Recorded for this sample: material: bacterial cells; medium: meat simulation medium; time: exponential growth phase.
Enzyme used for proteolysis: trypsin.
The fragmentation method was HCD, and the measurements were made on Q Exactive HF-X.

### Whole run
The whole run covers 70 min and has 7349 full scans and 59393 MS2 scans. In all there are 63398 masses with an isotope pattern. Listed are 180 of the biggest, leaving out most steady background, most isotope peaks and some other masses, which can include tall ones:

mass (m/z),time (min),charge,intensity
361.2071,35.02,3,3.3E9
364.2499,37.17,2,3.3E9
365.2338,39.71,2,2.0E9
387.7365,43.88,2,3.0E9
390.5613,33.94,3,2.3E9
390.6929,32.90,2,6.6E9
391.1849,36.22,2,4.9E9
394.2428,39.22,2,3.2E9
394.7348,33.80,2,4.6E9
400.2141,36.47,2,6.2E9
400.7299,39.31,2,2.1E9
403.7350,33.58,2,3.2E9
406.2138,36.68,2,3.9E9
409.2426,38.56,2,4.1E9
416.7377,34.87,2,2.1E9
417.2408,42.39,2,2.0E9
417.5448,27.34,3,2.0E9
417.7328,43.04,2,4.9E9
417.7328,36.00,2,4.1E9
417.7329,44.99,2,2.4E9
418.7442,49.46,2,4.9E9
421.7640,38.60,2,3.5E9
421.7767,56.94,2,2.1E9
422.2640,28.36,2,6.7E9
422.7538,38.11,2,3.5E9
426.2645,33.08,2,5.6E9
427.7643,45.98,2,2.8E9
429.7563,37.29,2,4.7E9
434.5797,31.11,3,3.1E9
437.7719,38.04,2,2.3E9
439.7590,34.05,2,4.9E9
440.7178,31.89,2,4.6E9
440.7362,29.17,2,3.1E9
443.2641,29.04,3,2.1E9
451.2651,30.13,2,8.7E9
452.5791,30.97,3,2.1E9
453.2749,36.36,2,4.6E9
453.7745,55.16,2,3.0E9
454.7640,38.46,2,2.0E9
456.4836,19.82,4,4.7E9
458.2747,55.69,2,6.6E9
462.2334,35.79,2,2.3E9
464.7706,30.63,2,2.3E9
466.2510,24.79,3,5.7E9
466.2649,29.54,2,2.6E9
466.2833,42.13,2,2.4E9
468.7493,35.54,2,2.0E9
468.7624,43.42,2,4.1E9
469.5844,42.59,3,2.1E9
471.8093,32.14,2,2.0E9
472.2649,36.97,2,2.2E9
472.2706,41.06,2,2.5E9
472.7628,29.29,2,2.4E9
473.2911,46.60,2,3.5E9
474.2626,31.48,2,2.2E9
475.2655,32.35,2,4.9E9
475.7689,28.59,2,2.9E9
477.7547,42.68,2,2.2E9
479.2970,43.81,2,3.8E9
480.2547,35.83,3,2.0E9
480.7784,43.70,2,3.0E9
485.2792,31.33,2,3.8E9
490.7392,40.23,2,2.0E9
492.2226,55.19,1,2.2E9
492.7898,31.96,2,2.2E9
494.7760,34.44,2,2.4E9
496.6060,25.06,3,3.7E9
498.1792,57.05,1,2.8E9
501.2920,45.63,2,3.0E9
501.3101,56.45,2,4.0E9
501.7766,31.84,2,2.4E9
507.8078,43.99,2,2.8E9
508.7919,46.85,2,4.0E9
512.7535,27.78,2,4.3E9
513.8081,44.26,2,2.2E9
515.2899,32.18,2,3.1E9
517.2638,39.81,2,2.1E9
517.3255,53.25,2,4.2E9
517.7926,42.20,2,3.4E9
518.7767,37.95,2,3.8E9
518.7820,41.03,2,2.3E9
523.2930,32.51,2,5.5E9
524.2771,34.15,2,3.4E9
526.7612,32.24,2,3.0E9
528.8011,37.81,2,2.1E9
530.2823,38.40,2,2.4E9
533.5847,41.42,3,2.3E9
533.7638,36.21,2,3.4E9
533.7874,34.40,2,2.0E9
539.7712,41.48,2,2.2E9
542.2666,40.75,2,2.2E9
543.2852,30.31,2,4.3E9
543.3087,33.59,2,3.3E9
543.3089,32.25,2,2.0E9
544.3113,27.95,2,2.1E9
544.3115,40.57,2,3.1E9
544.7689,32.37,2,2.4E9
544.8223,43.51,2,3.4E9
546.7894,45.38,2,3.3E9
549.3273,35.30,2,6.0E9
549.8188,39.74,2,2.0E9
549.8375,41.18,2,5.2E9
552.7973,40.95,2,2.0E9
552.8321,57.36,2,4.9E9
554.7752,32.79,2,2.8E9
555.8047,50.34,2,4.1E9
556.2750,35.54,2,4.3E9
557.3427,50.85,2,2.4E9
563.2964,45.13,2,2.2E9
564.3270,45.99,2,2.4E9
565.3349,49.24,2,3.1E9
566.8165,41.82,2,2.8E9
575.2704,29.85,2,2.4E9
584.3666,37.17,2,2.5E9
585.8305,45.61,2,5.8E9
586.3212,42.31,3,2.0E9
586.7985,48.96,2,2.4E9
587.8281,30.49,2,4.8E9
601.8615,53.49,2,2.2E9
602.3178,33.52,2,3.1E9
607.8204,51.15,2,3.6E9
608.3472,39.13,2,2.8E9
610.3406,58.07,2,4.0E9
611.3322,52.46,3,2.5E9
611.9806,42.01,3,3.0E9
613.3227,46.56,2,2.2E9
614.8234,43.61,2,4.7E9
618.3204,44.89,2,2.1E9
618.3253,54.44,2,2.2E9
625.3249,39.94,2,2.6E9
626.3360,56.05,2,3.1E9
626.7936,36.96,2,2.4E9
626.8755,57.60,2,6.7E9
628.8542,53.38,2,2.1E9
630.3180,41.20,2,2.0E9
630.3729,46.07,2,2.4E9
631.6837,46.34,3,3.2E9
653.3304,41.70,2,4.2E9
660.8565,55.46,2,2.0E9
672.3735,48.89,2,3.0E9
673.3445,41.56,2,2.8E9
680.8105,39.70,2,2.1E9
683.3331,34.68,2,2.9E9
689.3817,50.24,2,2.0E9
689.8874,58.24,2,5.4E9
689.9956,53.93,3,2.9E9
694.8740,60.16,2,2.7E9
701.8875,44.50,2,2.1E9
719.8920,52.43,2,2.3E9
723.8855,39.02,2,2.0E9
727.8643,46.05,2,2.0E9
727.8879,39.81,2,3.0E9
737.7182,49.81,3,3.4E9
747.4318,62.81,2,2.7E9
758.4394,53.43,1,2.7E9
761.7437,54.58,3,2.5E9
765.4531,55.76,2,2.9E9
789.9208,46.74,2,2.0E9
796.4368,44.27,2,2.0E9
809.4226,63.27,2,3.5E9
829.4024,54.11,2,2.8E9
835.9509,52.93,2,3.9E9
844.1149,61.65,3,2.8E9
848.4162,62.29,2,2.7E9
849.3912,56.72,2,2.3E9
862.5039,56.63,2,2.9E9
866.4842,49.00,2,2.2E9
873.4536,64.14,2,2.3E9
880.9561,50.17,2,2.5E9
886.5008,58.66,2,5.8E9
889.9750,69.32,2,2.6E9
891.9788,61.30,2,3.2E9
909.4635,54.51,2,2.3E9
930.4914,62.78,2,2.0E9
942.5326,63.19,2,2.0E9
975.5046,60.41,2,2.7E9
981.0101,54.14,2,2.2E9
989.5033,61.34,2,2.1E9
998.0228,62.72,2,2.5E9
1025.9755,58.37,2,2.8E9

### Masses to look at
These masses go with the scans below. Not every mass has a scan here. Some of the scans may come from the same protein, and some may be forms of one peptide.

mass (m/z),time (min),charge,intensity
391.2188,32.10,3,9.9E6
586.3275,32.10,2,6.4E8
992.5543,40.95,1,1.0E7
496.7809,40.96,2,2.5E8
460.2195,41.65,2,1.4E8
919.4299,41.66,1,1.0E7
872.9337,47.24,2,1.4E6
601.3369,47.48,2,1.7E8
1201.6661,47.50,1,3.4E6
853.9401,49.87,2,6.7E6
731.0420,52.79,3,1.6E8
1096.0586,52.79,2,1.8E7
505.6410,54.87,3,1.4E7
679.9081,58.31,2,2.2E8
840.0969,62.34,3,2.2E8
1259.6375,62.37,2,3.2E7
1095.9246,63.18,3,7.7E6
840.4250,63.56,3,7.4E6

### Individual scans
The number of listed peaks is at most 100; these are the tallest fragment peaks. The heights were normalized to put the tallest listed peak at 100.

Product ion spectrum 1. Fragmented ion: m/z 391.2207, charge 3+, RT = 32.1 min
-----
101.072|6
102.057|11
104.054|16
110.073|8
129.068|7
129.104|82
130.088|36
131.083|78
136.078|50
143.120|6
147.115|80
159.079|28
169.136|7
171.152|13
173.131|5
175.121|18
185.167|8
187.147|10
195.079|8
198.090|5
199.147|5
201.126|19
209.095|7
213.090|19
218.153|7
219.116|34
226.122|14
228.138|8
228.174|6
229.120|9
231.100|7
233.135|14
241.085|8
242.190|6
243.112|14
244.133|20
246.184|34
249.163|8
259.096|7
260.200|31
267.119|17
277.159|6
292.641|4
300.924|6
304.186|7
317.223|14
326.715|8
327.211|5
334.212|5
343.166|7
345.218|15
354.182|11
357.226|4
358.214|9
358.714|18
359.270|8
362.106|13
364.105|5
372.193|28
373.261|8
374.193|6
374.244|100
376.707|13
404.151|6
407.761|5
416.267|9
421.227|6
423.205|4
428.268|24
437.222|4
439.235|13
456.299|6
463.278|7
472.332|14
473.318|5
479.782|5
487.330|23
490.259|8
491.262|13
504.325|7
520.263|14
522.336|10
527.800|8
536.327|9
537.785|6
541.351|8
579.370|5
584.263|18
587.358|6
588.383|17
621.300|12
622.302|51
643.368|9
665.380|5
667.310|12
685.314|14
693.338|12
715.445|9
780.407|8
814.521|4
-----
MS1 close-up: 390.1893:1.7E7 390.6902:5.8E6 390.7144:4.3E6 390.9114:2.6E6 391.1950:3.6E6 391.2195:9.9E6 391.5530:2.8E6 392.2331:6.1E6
Peptide: DKQPDTIGGLK [0.99]
Peak labels: y1 (147.115) | y2 (260.200) | y3 (317.223) | y4 (374.244) | y5 (487.330) | y6 (588.383) | b2 (244.133) | b3 (372.193) | b5^2 (292.641) | b6^2 (343.166) | y1-H2O (129.104) | y1-NH3 (130.088) | y2-H2O (242.190) | b2-H2O (226.122) | b3-H2O (354.182) | b6-H2O (667.310) | IGG internal (228.138) | immonium Q (101.072)

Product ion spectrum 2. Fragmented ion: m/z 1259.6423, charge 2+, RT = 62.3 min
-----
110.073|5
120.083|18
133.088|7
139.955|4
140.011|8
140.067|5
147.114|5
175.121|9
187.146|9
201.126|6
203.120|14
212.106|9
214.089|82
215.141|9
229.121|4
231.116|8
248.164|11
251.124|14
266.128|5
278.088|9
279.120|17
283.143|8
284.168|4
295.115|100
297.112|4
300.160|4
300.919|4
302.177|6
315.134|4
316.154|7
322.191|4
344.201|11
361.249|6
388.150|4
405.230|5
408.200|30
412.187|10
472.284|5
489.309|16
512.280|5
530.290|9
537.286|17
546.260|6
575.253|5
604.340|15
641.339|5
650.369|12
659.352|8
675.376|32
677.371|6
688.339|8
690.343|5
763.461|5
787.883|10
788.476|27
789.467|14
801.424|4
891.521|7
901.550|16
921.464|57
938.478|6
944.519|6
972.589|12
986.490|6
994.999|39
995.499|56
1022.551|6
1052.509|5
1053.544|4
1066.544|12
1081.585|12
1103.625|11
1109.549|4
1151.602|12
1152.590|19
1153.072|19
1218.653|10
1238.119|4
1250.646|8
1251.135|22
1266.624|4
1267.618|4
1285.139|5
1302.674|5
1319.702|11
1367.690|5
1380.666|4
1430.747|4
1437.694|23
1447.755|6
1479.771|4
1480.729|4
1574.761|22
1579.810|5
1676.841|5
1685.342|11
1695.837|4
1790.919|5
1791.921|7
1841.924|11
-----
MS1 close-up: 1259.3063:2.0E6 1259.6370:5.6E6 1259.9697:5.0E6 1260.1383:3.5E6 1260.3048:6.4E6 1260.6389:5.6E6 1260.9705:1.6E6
Peptide: TISLDFPGIHGNDEMGAIISQFR [0.99]
Peak labels: y1 (175.121) | y2 (322.191) | y4 (537.286) | y5 (650.369) | y6 (763.461) | y8 (891.521) | y9 (1022.551) | y10 (1151.602) | y11 (1266.624) | y12 (1380.666) | y13 (1437.694) | y14 (1574.761) | y14^2 (787.883) | y17 (1841.924) | y17^2 (921.464) | y18^2 (994.999) | y19^2 (1052.509) | y21^2 (1152.590) | b2 (215.141) | b3 (302.177) | b5 (530.290) | b6 (677.371) | b9 (944.519) | b10 (1081.585) | b13 (1367.690) | y18-NH3^2 (986.490) | b3-H2O (284.168) | b5-H2O (512.280) | b6-H2O (659.352) | a2 (187.146) | parent-H2O^2 (1250.646) | parent-NH3^2 (1251.135) | SLD internal (316.154) | PGIH internal (405.230) | immonium H (110.073) | immonium F (120.083) | y18^2 M+1 (995.499) | y11 M+1 (1267.618)
Further peaks fit a co-eluting peptide: FM[Oxidation]LPNAEYLIHQPMGGAVGGTQQTDMAIIADQLTK (3+), giving y1 (147.114) | y2 (248.164) | b2 (295.115) | y3 (361.249) | b3 (408.200) | y4 (489.309) | y5 (604.340) | y6 (675.376) | y8 (901.550) | y9 (972.589) | y10 (1103.625) | y11 (1218.653) | y12 (1319.702) | y13 (1447.755) | y17 (1790.919)

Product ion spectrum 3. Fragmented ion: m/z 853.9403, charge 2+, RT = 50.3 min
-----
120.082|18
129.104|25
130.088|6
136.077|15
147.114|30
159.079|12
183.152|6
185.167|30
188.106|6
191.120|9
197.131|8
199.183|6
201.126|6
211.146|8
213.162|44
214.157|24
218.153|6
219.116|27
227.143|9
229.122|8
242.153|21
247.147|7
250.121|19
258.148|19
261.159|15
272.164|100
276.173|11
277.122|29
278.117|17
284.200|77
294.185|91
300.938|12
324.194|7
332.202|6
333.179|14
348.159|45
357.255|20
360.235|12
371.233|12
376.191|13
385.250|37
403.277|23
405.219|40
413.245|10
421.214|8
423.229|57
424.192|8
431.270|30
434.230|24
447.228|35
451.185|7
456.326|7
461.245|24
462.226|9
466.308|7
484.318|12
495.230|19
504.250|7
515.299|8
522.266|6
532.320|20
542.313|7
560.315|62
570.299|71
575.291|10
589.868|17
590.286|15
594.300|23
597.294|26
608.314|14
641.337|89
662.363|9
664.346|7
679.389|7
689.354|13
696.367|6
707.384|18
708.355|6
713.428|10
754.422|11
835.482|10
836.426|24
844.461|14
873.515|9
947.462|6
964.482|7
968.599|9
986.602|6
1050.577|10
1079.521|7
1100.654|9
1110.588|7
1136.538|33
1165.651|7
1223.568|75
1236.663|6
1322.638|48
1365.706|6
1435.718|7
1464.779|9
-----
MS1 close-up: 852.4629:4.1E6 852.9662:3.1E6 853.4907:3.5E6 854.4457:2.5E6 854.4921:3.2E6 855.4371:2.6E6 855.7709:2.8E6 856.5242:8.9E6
Peptide: TGLIVSGDQFVQDEAK [0.90]
Peak labels: y1 (147.114) | y2 (218.153) | y4 (462.226) | y5 (590.286) | y6 (689.354) | y7 (836.426) | y8 (964.482) | y9 (1079.521) | y10 (1136.538) | y11 (1223.568) | y12 (1322.638) | y13 (1435.718) | b2 (159.079) | b3 (272.164) | b4 (385.250) | b5 (484.318) | y1-H2O (129.104) | y1-NH3 (130.088) | y2-NH3 (201.126) | y8-NH3 (947.462) | b5-H2O (466.308) | a4 (357.255) | a5 (456.326) | GLI internal (284.200) | immonium F (120.082)

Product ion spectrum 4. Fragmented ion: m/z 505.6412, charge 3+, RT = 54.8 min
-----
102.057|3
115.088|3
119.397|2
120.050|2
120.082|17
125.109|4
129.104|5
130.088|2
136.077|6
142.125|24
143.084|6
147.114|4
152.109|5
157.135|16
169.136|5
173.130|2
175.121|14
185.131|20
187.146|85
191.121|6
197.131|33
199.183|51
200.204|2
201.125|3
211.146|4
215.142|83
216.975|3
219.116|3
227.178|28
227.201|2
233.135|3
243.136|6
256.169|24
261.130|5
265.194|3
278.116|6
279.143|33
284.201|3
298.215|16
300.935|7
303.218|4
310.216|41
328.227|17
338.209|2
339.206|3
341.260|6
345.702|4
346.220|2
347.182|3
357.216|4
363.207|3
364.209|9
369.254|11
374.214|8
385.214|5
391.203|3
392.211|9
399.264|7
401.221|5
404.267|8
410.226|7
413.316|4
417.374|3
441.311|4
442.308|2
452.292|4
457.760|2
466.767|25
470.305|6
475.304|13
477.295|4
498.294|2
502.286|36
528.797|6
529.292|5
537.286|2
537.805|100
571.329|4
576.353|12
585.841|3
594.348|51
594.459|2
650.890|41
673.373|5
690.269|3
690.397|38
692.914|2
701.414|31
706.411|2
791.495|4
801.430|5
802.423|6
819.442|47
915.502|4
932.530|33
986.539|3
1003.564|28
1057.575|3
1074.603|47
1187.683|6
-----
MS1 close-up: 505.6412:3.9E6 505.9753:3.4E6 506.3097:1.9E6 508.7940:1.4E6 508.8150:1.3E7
Peptide: ITLIAALENTATKR [0.99]
Peak labels: y1 (175.121) | y2 (303.218) | y3 (404.267) | y4 (475.304) | y5 (576.353) | y6 (690.397) | y6^2 (345.702) | y7 (819.442) | y7^2 (410.226) | y8 (932.530) | y8^2 (466.767) | y9 (1003.564) | y9^2 (502.286) | y10 (1074.603) | y10^2 (537.805) | y11 (1187.683) | y11^2 (594.348) | y12^2 (650.890) | y13^2 (701.414) | b2 (215.142) | b3 (328.227) | b4 (441.311) | y6-NH3 (673.373) | y7-H2O (801.430) | y7-NH3 (802.423) | y7-H2O^2 (401.221) | y8-NH3 (915.502) | y8-H2O^2 (457.760) | y9-NH3 (986.539) | y10-NH3 (1057.575) | y10-H2O^2 (528.797) | y10-NH3^2 (529.292) | b2-H2O (197.131) | b3-H2O (310.216) | a2 (187.146) | a4 (413.316) | AA-CO internal (115.088) | AA internal (143.084) | IA-CO internal (157.135) | IA internal (185.131) | LI-CO internal (199.183) | LI internal (227.178) | LE internal (243.136) | IAA internal (256.169) | LIA internal (298.215) | LIAA internal (369.254) | AALE internal (385.214) | TLIA internal (399.264) | immonium E (102.057)

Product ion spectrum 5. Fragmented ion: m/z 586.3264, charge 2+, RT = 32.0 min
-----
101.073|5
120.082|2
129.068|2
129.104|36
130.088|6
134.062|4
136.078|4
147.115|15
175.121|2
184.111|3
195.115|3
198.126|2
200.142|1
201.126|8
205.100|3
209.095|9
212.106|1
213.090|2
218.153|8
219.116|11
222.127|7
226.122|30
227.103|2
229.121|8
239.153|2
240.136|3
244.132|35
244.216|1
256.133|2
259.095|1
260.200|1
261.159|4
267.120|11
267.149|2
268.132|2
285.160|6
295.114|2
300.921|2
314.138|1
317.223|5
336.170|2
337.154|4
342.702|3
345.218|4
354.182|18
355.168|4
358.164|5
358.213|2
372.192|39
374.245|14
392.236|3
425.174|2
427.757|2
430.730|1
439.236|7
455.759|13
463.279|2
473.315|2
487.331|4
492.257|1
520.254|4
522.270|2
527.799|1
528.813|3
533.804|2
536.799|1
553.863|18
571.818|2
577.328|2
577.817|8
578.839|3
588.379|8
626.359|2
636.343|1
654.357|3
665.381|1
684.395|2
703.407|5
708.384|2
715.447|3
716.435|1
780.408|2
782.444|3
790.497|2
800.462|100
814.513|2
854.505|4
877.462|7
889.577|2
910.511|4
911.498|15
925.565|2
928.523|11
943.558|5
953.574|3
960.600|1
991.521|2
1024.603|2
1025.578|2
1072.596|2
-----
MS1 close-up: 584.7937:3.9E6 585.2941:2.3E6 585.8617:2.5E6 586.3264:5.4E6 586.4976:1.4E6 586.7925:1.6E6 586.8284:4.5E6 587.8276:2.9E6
The same neutral mass as scan 1, in a different charge state and at about the same time. Shared peaks include that scan's b2, b3, y1, y2, y3, y4, y5 and y6.
Peptide: DKQPDTIGGLK [0.99]
Peak labels: y1 (147.115) | y2 (260.200) | y3 (317.223) | y4 (374.245) | y5 (487.331) | y6 (588.379) | y7 (703.407) | y8 (800.462) | y9 (928.523) | y10^2 (528.813) | b2 (244.132) | b3 (372.192) | y1-H2O (129.104) | y1-NH3 (130.088) | y8-H2O (782.444) | y9-H2O (910.511) | y9-NH3 (911.498) | y9-H2O^2 (455.759) | b2-H2O (226.122) | b2-NH3 (227.103) | b3-H2O (354.182) | b3-NH3 (355.168) | parent-NH3^2 (577.817) | PD internal (213.090) | PDT internal (314.138) | immonium Q (101.073)
Further peaks fit a co-eluting peptide: VEEVELKPTK (2+), giving b2 (229.121) | y3 (345.218) | b3 (358.164) | y4 (473.315) | y6 (715.447) | y7 (814.513) | y8 (943.558) | y9 (1072.596)

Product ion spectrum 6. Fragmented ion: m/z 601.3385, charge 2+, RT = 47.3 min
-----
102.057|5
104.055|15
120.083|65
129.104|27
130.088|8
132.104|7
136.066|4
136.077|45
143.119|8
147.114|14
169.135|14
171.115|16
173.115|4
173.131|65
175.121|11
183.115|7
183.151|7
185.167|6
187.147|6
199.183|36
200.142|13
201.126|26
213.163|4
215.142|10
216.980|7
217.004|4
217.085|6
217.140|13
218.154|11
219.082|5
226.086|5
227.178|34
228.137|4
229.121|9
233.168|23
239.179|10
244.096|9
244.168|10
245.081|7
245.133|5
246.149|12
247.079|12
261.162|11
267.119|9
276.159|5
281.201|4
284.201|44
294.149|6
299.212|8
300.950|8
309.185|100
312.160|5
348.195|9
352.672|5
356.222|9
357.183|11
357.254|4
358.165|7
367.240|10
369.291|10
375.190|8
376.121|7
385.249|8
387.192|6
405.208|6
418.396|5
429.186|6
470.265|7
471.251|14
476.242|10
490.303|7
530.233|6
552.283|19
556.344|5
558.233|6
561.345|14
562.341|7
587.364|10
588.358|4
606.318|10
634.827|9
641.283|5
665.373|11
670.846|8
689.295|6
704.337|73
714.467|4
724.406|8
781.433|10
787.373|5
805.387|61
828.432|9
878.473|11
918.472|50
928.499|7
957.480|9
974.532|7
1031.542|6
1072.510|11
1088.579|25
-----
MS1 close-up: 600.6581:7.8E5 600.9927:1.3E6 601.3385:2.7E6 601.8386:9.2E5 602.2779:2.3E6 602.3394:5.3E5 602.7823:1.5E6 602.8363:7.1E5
Peptide: IGIITPMAEEK [0.99]
Peak labels: y1 (147.114) | y2 (276.159) | y4 (476.242) | y6 (704.337) | y6^2 (352.672) | y7 (805.387) | y8 (918.472) | y10 (1088.579) | b2 (171.115) | b3 (284.201) | y1-H2O (129.104) | y1-NH3 (130.088) | y3-H2O (387.192) | y7-H2O (787.373) | a2 (143.119) | GIIT internal (385.249) | PMAE internal (429.186) | PMAEE internal (558.233) | immonium E (102.057) | immonium M (104.055)
Further peaks fit a co-eluting peptide: AKVPLSEM[Oxidation]FGYATTLR (3+), giving y1 (175.121) | b2 (200.142) | b3 (299.212) | y4 (490.303) | y5 (561.345) | y6 (724.406) | y7 (781.433) | y8 (928.499)

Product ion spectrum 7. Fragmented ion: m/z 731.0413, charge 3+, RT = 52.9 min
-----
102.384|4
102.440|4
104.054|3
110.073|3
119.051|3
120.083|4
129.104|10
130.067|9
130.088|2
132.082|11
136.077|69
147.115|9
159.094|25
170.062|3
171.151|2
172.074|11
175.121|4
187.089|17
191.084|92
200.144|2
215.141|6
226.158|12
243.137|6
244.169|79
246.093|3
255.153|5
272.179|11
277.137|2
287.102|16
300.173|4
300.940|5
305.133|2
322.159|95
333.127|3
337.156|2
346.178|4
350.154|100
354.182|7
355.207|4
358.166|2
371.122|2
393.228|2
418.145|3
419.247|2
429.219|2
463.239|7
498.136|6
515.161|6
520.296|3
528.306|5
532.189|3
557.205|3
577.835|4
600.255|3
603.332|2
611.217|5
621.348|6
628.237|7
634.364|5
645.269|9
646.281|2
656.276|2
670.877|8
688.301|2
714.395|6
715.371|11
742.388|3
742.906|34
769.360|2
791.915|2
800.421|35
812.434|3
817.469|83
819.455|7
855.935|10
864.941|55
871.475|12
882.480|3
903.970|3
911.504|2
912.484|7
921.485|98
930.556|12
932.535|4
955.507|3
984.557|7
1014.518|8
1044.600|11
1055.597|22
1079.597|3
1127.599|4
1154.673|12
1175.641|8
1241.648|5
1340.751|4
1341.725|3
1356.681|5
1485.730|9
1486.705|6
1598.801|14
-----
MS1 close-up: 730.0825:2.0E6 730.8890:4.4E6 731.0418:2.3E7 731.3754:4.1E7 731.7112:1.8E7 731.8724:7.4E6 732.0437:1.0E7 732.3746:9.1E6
Peptide: YWLEDGSWVAIRPSGTEPK [0.99]
Peak labels: y1 (147.115) | y2 (244.169) | y7 (715.371) | y8 (871.475) | y9 (984.557) | y10 (1055.597) | y10^2 (528.306) | y11 (1154.673) | y11^2 (577.835) | y12 (1340.751) | y12^2 (670.877) | y13^2 (714.395) | y14^2 (742.906) | y15^2 (800.421) | y16^2 (864.941) | y17^2 (921.485) | y18^2 (1014.518) | b2 (350.154) | b3 (463.239) | y1-H2O (129.104) | y1-NH3 (130.088) | y2-H2O (226.158) | y16-H2O^2 (855.935) | y17-H2O^2 (912.484) | a2 (322.159) | LE-CO internal (215.141) | LE internal (243.137) | WL-CO internal (272.179) | WL internal (300.173) | LED internal (358.166) | WLE internal (429.219) | immonium Y (136.077) | immonium W (159.094)

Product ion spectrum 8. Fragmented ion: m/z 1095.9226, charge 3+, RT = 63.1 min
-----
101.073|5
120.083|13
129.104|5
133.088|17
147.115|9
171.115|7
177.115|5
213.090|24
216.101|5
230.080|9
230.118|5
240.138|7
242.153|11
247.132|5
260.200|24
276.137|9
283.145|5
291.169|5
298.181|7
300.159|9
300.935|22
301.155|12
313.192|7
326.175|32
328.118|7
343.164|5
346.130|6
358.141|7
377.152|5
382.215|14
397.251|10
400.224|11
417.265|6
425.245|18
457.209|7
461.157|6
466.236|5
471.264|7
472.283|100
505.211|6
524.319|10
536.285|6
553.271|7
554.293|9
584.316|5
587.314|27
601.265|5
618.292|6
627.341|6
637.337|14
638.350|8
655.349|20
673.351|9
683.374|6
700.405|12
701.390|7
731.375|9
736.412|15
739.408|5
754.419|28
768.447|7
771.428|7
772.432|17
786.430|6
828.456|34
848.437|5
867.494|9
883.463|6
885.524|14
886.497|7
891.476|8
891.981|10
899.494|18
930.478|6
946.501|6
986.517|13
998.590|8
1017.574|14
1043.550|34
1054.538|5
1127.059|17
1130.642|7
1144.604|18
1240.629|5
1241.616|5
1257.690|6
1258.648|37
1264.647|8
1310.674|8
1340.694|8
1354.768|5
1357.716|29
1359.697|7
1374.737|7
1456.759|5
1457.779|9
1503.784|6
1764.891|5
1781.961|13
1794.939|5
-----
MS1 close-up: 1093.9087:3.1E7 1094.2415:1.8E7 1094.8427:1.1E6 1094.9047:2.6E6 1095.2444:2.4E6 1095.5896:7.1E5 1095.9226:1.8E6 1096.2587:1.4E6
Peptide: VAAASATTVLIDNFQPDLVVNTGSAGALDPDLK with an M+2 precursor [0.90]
Peak labels: y1 (147.115) | y2 (260.200) | y4 (472.283) | y5 (587.314) | y6 (700.405) | y7 (771.428) | y8 (828.456) | y9 (899.494) | y10 (986.517) | y11 (1043.550) | y12 (1144.604) | y13 (1258.648) | y14 (1357.716) | y15 (1456.759) | y18 (1781.961) | y18^2 (891.476) | b2 (171.115) | b3 (242.153) | b4 (313.192) | b5 (400.224) | b6 (471.264) | b8 (673.351) | b9 (772.432) | b10 (885.524) | b11 (998.590) | b14 (1374.737) | y1-H2O (129.104) | y6-NH3 (683.374) | y13-H2O (1240.629) | y13-NH3 (1241.616) | y14-NH3 (1340.694) | y18-NH3 (1764.891) | y19-H2O^2 (946.501) | b5-H2O (382.215) | b7-H2O (554.293) | b8-H2O (655.349) | b9-H2O (754.419) | b10-H2O (867.494) | PD internal (213.090) | NT internal (216.101) | DN internal (230.080) | AAS internal (230.118) | FQ internal (276.137) | ALD internal (300.159) | AAAS internal (301.155) | PDL internal (326.175) | DPD internal (328.118) | IDN internal (343.164) | DNF internal (377.152) | PDLV internal (425.245) | DNFQ internal (505.211) | PDLVV internal (524.319) | immonium Q (101.073) | immonium F (120.083) | y18^2 M+1 (891.981)

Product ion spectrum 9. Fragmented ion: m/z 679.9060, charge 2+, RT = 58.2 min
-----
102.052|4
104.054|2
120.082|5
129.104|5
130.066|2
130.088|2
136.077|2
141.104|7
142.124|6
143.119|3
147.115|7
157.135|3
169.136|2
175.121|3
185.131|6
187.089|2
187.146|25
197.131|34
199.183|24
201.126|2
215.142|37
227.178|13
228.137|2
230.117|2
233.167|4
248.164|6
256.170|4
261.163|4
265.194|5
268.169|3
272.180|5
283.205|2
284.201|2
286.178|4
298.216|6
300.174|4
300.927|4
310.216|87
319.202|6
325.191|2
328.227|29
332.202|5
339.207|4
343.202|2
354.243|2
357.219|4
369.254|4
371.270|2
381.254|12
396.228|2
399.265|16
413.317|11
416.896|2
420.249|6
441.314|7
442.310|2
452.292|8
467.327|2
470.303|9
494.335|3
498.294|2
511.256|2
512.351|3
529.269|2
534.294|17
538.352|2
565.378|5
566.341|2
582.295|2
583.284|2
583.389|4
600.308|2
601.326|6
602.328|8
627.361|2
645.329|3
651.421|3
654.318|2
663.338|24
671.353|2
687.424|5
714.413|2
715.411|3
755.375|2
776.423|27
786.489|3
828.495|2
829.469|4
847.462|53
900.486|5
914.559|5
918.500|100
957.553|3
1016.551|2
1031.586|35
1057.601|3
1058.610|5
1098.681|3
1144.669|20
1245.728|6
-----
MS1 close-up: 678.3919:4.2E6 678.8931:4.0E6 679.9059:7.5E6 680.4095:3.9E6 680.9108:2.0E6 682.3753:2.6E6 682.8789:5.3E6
Relative to scan 4, this peptide measures about 156.10 Da lighter. The peaks in common include that scan's b2, b3 and b4. Moved by the same mass: scan 4's y2 to 147.115 (y1 here), y3 to 248.164 (y2 here), y4 to 319.202 (y3 here), y5 to 420.249 (y4 here), y6 to 534.294 (y5 here).
Peptide: ITLIAALENTATK [0.99]
Peak labels: y1 (147.115) | y2 (248.164) | y3 (319.202) | y4 (420.249) | y5 (534.294) | y6 (663.338) | y7 (776.423) | y8 (847.462) | y9 (918.500) | y10 (1031.586) | y11 (1144.669) | y12 (1245.728) | b2 (215.142) | b3 (328.227) | b4 (441.314) | b5 (512.351) | b6 (583.389) | y1-H2O (129.104) | y1-NH3 (130.088) | y6-H2O (645.329) | y9-H2O (900.486) | b2-H2O (197.131) | b3-H2O (310.216) | b5-H2O (494.335) | b6-H2O (565.378) | a2 (187.146) | a4 (413.317) | IA-CO internal (157.135) | IA internal (185.131) | LI-CO internal (199.183) | LI internal (227.178) | IAA internal (256.170) | LIA internal (298.216) | LIAA internal (369.254) | TLIA internal (399.265)
Further peaks fit a co-eluting peptide: IFAIQVGIQTLR (2+), giving y1 (175.121) | b2 (261.163) | b3 (332.202) | y6 (687.424) | y7 (786.489) | y8 (914.559) | y10 (1098.681)

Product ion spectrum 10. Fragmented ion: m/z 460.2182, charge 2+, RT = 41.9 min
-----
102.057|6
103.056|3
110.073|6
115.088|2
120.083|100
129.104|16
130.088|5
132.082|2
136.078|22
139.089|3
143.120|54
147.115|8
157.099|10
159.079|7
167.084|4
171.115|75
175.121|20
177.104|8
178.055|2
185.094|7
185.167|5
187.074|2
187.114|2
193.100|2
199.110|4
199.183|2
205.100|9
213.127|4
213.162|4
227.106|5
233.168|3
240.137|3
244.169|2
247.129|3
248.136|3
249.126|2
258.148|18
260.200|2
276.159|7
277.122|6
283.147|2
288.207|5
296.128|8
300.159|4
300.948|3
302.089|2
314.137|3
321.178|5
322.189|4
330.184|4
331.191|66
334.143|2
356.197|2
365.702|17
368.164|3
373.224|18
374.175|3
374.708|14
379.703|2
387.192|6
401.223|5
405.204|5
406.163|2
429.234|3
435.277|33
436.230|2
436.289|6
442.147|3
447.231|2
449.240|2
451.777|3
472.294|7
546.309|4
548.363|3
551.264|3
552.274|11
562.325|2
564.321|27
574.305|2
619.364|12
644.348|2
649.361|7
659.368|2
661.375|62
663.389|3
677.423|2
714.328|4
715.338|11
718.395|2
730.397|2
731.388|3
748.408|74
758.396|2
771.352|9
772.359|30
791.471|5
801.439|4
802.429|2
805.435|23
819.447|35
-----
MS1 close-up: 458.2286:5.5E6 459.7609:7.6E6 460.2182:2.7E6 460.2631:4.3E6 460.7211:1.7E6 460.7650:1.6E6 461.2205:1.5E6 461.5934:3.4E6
Peptide: FGYFEEK [0.99]
Peak labels: y1 (147.115) | y2 (276.159) | y3 (405.204) | y4 (552.274) | y5 (715.338) | y6 (772.359) | b2 (205.100) | b3 (368.164) | y1-H2O (129.104) | y1-NH3 (130.088) | y2-H2O (258.148) | y3-H2O (387.192) | a2 (177.104) | FEE internal (406.163) | immonium E (102.057) | immonium F (120.083) | immonium Y (136.078)
Further peaks fit a co-eluting peptide: LGEFVPTR (2+), giving b2 (171.115) | y1 (175.121) | b3 (300.159) | y3 (373.224) | b4 (447.231) | y4 (472.294) | y5 (619.364) | y6 (748.408) | y7 (805.435)

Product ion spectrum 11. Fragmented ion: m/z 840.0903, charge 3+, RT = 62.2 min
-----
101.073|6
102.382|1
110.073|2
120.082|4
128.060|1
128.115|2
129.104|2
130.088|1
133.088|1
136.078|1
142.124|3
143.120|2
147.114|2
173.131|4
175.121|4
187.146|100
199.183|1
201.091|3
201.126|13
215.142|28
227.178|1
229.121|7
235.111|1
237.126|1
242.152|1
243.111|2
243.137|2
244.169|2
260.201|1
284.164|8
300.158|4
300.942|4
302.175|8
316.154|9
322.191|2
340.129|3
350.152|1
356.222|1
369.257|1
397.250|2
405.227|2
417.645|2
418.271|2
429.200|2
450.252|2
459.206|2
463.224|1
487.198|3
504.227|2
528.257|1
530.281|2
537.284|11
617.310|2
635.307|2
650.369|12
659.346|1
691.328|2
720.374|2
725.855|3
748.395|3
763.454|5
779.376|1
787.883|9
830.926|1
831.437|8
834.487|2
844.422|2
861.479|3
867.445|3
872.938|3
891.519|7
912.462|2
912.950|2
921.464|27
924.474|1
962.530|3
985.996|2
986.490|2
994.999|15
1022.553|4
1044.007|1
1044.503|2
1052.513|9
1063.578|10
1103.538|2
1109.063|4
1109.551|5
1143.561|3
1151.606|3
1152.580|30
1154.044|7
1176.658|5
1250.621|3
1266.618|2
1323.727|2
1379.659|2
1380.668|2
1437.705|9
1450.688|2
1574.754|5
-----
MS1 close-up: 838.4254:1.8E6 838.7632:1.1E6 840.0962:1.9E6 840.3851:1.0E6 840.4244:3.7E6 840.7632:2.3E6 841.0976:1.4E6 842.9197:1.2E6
Same neutral mass as scan 2, in a different charge state and at about the same time. Shared peaks include scan 2's y12, y13, y14, y14^2, y17^2, y18^2, y19^2 and y21^2.
Peptide: TISLDFPGIHGNDEMGAIISQFR [0.90]
Peak labels: y1 (175.121) | y2 (322.191) | y3 (450.252) | y4 (537.284) | y5 (650.369) | y6 (763.454) | y7 (834.487) | y8 (891.519) | y9 (1022.553) | y10 (1151.606) | y11 (1266.618) | y12 (1380.668) | y13 (1437.705) | y14 (1574.754) | y14^2 (787.883) | y15^2 (844.422) | y16^2 (872.938) | y17^2 (921.464) | y18^2 (994.999) | y19^2 (1052.513) | y20^2 (1109.063) | y21^2 (1152.580) | b2 (215.142) | b3 (302.175) | b5 (530.281) | b8 (831.437) | y14-NH3^2 (779.376) | y17-H2O^2 (912.462) | y17-NH3^2 (912.950) | y18-H2O^2 (985.996) | y18-NH3^2 (986.490) | y19-NH3^2 (1044.007) | y21-H2O^2 (1143.561) | b3-H2O (284.164) | b4-H2O (397.250) | b6-H2O (659.346) | b10-H2O (1063.578) | a2 (187.146) | IS-CO internal (173.131) | II-CO internal (199.183) | IS internal (201.126) | II internal (227.178) | LD internal (229.121) | GAI internal (242.152) | SLD internal (316.154) | PGIH internal (405.227) | SLDF internal (463.224) | immonium Q (101.073) | immonium H (110.073) | immonium F (120.082) | y19-NH3^2 M+1 (1044.503)
Further peaks fit a co-eluting peptide: QNNFITTILTETER (2+), giving b2 (243.111) | b4 (504.227) | b5 (617.310) | y5 (635.307) | y6 (748.395) | y7 (861.479) | y8 (962.530) | y10 (1176.658) | y11 (1323.727)

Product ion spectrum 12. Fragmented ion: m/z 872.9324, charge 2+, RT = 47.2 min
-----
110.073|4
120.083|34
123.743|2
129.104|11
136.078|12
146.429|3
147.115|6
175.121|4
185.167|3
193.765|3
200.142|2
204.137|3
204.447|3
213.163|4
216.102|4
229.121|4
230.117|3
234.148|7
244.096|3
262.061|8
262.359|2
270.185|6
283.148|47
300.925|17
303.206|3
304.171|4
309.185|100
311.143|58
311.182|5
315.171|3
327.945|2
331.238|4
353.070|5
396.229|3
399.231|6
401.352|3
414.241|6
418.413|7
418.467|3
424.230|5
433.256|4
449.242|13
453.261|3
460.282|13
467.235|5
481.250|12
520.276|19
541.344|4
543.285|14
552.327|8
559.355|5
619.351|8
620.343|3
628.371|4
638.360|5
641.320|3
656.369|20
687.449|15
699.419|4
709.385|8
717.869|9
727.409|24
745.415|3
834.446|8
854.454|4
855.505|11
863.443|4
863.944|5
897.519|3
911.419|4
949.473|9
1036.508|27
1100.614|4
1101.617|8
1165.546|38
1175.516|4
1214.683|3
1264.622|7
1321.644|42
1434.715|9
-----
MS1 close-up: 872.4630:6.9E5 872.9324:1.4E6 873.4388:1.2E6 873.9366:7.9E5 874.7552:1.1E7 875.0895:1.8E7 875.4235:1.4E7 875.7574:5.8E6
Peptide: FYIGVESDSQVASQSK [0.99]
Peak labels: y1 (147.115) | y2 (234.148) | y4 (449.242) | y5 (520.276) | y6 (619.351) | y8 (834.446) | y9 (949.473) | y10 (1036.508) | y11 (1165.546) | y12 (1264.622) | y13 (1321.644) | y14^2 (717.869) | b2 (311.143) | b3 (424.230) | b4 (481.250) | y1-H2O (129.104) | a2 (283.148) | SQ internal (216.102) | VE internal (229.121) | IGV internal (270.185) | SQV internal (315.171) | IGVE internal (399.231) | immonium F (120.083) | immonium Y (136.078)

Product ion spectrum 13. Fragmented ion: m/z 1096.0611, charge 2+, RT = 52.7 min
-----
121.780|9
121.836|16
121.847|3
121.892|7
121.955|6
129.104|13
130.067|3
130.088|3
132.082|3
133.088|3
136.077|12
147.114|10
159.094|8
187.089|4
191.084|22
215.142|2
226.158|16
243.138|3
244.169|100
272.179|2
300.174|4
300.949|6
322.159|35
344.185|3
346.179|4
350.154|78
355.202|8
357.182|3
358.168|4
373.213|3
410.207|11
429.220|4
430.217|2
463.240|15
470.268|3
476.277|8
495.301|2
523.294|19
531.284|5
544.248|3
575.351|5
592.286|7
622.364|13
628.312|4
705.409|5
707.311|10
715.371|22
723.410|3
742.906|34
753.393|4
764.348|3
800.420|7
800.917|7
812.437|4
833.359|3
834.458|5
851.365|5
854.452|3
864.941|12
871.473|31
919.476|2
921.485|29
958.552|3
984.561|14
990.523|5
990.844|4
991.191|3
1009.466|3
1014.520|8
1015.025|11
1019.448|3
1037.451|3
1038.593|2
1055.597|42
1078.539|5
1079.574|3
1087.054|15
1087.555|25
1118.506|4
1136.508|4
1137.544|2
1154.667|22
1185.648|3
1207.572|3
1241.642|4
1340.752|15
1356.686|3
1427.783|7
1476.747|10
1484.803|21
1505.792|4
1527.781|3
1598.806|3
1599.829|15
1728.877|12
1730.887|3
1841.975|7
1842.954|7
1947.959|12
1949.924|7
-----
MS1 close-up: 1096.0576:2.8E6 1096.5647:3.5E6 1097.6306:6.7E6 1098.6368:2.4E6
Same neutral mass as scan 7, in a different charge state and at about the same time. The peaks in common include that scan's y10, y11, y12, y14^2, y15^2, y16^2, y17^2 and y18^2.
Peptide: YWLEDGSWVAIRPSGTEPK [0.99]
Peak labels: y1 (147.114) | y2 (244.169) | y3 (373.213) | y5 (531.284) | y7 (715.371) | y8 (871.473) | y9 (984.561) | y10 (1055.597) | y11 (1154.667) | y12 (1340.752) | y13 (1427.783) | y14 (1484.803) | y14^2 (742.906) | y15 (1599.829) | y15^2 (800.420) | y16 (1728.877) | y16^2 (864.941) | y17 (1841.975) | y17^2 (921.485) | y18^2 (1014.520) | b2 (350.154) | b3 (463.240) | b4 (592.286) | b5 (707.311) | b7 (851.365) | b8 (1037.451) | b12 (1476.747) | b17 (1947.959) | y1-H2O (129.104) | y1-NH3 (130.088) | y2-H2O (226.158) | y3-H2O (355.202) | y8-NH3 (854.452) | b7-H2O (833.359) | b8-H2O (1019.448) | b9-H2O (1118.506) | a2 (322.159) | parent-H2O^2 (1087.054) | LE-CO internal (215.142) | LE internal (243.138) | WL-CO internal (272.179) | WL internal (300.174) | LED internal (358.168) | WLE internal (429.220) | GSWV internal (430.217) | WLED internal (544.248) | immonium Y (136.077) | immonium W (159.094) | y15^2 M+1 (800.917) | y18^2 M+1 (1015.025) | parent-H2O^2 M+1 (1087.555)

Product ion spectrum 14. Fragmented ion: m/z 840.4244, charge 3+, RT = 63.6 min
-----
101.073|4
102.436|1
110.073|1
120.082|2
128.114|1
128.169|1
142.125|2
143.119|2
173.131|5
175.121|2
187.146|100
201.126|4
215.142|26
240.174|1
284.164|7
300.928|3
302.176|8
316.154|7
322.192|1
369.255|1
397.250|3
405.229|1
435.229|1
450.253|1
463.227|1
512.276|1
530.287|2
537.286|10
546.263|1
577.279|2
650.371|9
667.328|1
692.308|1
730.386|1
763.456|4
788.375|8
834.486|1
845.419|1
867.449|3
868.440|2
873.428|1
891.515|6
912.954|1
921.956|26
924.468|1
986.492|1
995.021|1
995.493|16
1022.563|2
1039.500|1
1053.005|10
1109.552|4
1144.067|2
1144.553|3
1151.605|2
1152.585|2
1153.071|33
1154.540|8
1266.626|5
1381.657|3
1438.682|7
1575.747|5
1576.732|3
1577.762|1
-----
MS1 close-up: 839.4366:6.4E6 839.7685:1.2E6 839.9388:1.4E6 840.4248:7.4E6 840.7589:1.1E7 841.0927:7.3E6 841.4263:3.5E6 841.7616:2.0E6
Compared with scan 2, this peptide measures about 0.98 Da heavier. Recurring here: scan 2's y2, y4, y5, y6, y8, y9, y10 and y11. Moved by the same mass, divided by the ion's charge: that scan's y12 to 1381.657, y13 to 1438.682, y14 to 1575.747, y14^2 to 788.375, y17^2 to 921.956.
Peptide: TISLDFPGIHGN[Deamidated]DEMGAIISQFR [0.98]
Peak labels: y1 (175.121) | y2 (322.192) | y3 (450.253) | y4 (537.286) | y5 (650.371) | y6 (763.456) | y7 (834.486) | y8 (891.515) | y9 (1022.563) | y10 (1151.605) | y11 (1266.626) | y12 (1381.657) | y13 (1438.682) | y14 (1575.747) | y14^2 (788.375) | y16^2 (873.428) | y17^2 (921.956) | y18^2 (995.493) | y19^2 (1053.005) | y20^2 (1109.552) | y21^2 (1153.071) | b2 (215.142) | b3 (302.176) | b5 (530.287) | y17-H2O^2 (912.954) | y18-H2O^2 (986.492) | y21-H2O^2 (1144.067) | y21-NH3^2 (1144.553) | b3-H2O (284.164) | b4-H2O (397.250) | b5-H2O (512.276) | a2 (187.146) | IS-CO internal (173.131) | IS internal (201.126) | SLD internal (316.154) | PGIH internal (405.229) | SLDF internal (463.227) | PGIHGN[Deamidated] internal (577.279) | immonium Q (101.073) | immonium H (110.073) | immonium F (120.082)

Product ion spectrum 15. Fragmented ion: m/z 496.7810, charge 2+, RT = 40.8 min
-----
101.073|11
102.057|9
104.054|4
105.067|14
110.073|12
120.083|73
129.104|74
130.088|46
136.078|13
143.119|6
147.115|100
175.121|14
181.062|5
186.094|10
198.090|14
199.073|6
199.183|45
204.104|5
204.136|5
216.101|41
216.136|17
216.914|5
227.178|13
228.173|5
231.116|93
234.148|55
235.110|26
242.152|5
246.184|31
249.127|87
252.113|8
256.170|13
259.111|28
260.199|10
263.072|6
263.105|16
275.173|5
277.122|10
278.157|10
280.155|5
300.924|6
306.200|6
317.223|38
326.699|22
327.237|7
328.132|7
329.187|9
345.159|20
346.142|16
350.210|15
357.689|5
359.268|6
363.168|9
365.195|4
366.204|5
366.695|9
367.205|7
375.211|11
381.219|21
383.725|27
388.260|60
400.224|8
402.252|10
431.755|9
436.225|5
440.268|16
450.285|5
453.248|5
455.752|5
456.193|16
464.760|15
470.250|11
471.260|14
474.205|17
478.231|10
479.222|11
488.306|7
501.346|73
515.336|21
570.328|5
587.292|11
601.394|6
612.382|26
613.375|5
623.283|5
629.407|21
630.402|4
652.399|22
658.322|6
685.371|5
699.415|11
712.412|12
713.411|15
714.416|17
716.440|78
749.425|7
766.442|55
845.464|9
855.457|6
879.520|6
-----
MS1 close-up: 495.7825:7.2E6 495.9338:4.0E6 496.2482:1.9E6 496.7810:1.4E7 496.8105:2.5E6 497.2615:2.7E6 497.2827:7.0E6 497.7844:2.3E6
Peptide: EFSQLAAVK [0.99]
Peak labels: y1 (147.115) | y2 (246.184) | y3 (317.223) | y4 (388.260) | y5 (501.346) | y6 (629.407) | y7 (716.440) | b2 (277.122) | y1-H2O (129.104) | y1-NH3 (130.088) | y2-H2O (228.173) | y6-NH3 (612.382) | y7-NH3 (699.415) | y7-NH3^2 (350.210) | b2-H2O (259.111) | b3-H2O (346.142) | b4-H2O (474.205) | b5-H2O (587.292) | b6-H2O (658.322) | a1 (102.057) | a2 (249.127) | SQ-H2O internal (198.090) | SQ internal (216.101) | FS internal (235.110) | QL internal (242.152) | LAA internal (256.170) | SQL internal (329.187) | FSQ-H2O internal (345.159) | FSQ internal (363.168) | SQLA internal (400.224) | immonium Q (101.073) | immonium F (120.083)

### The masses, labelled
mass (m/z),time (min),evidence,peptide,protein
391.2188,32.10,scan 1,DKQPDTIGGLK,Phosphoglucomutase (A0ABP2B375)
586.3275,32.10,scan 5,DKQPDTIGGLK,Phosphoglucomutase (A0ABP2B375)
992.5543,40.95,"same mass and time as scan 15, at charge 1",EFSQLAAVK,adenosylhomocysteine nucleosidase (A0ABM9V211)
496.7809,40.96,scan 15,EFSQLAAVK,adenosylhomocysteine nucleosidase (A0ABM9V211)
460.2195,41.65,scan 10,FGYFEEK,Phosphoglucomutase (A0ABP2B375)
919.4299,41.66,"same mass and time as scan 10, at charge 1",FGYFEEK,Phosphoglucomutase (A0ABP2B375)
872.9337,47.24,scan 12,FYIGVESDSQVASQSK,Phosphoglucomutase (A0ABP2B375)
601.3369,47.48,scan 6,IGIITPMAEEK,adenosylhomocysteine nucleosidase (A0ABM9V211)
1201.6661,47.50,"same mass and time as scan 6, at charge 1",IGIITPMAEEK,adenosylhomocysteine nucleosidase (A0ABM9V211)
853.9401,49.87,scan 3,TGLIVSGDQFVQDEAK,adenosylhomocysteine nucleosidase (A0ABM9V211)
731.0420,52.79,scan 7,YWLEDGSWVAIRPSGTEPK,Phosphoglucomutase (A0ABP2B375)
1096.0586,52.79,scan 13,YWLEDGSWVAIRPSGTEPK,Phosphoglucomutase (A0ABP2B375)
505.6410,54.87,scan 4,ITLIAALENTATKR,adenosylhomocysteine nucleosidase (A0ABM9V211)
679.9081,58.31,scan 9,ITLIAALENTATK,adenosylhomocysteine nucleosidase (A0ABM9V211)
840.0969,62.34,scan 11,TISLDFPGIHGNDEMGAIISQFR,Phosphoglucomutase (A0ABP2B375)
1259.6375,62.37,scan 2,TISLDFPGIHGNDEMGAIISQFR,Phosphoglucomutase (A0ABP2B375)
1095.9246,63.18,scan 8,VAAASATTVLIDNFQPDLVVNTGSAGALDPDLK with an M+2 precursor,adenosylhomocysteine nucleosidase (A0ABM9V211)
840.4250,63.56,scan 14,TISLDFPGIHGN[Deamidated]DEMGAIISQFR,Phosphoglucomutase (A0ABP2B375)

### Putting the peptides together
- Scans 1, 2, 5, 7, 10, 11, 12, 13 and 14: 5 peptides of Phosphoglucomutase (C122C_0454, A0ABP2B375). These scans cover residues 445-485, 517-535 and 538-553 of its 566 residues.
- Scans 3, 4, 6, 8, 9 and 15: 6 peptides of adenosylhomocysteine nucleosidase (C122C_0345, A0ABM9V211). These scans cover residues 3-27, 53-85 and 128-152 of its 224 residues.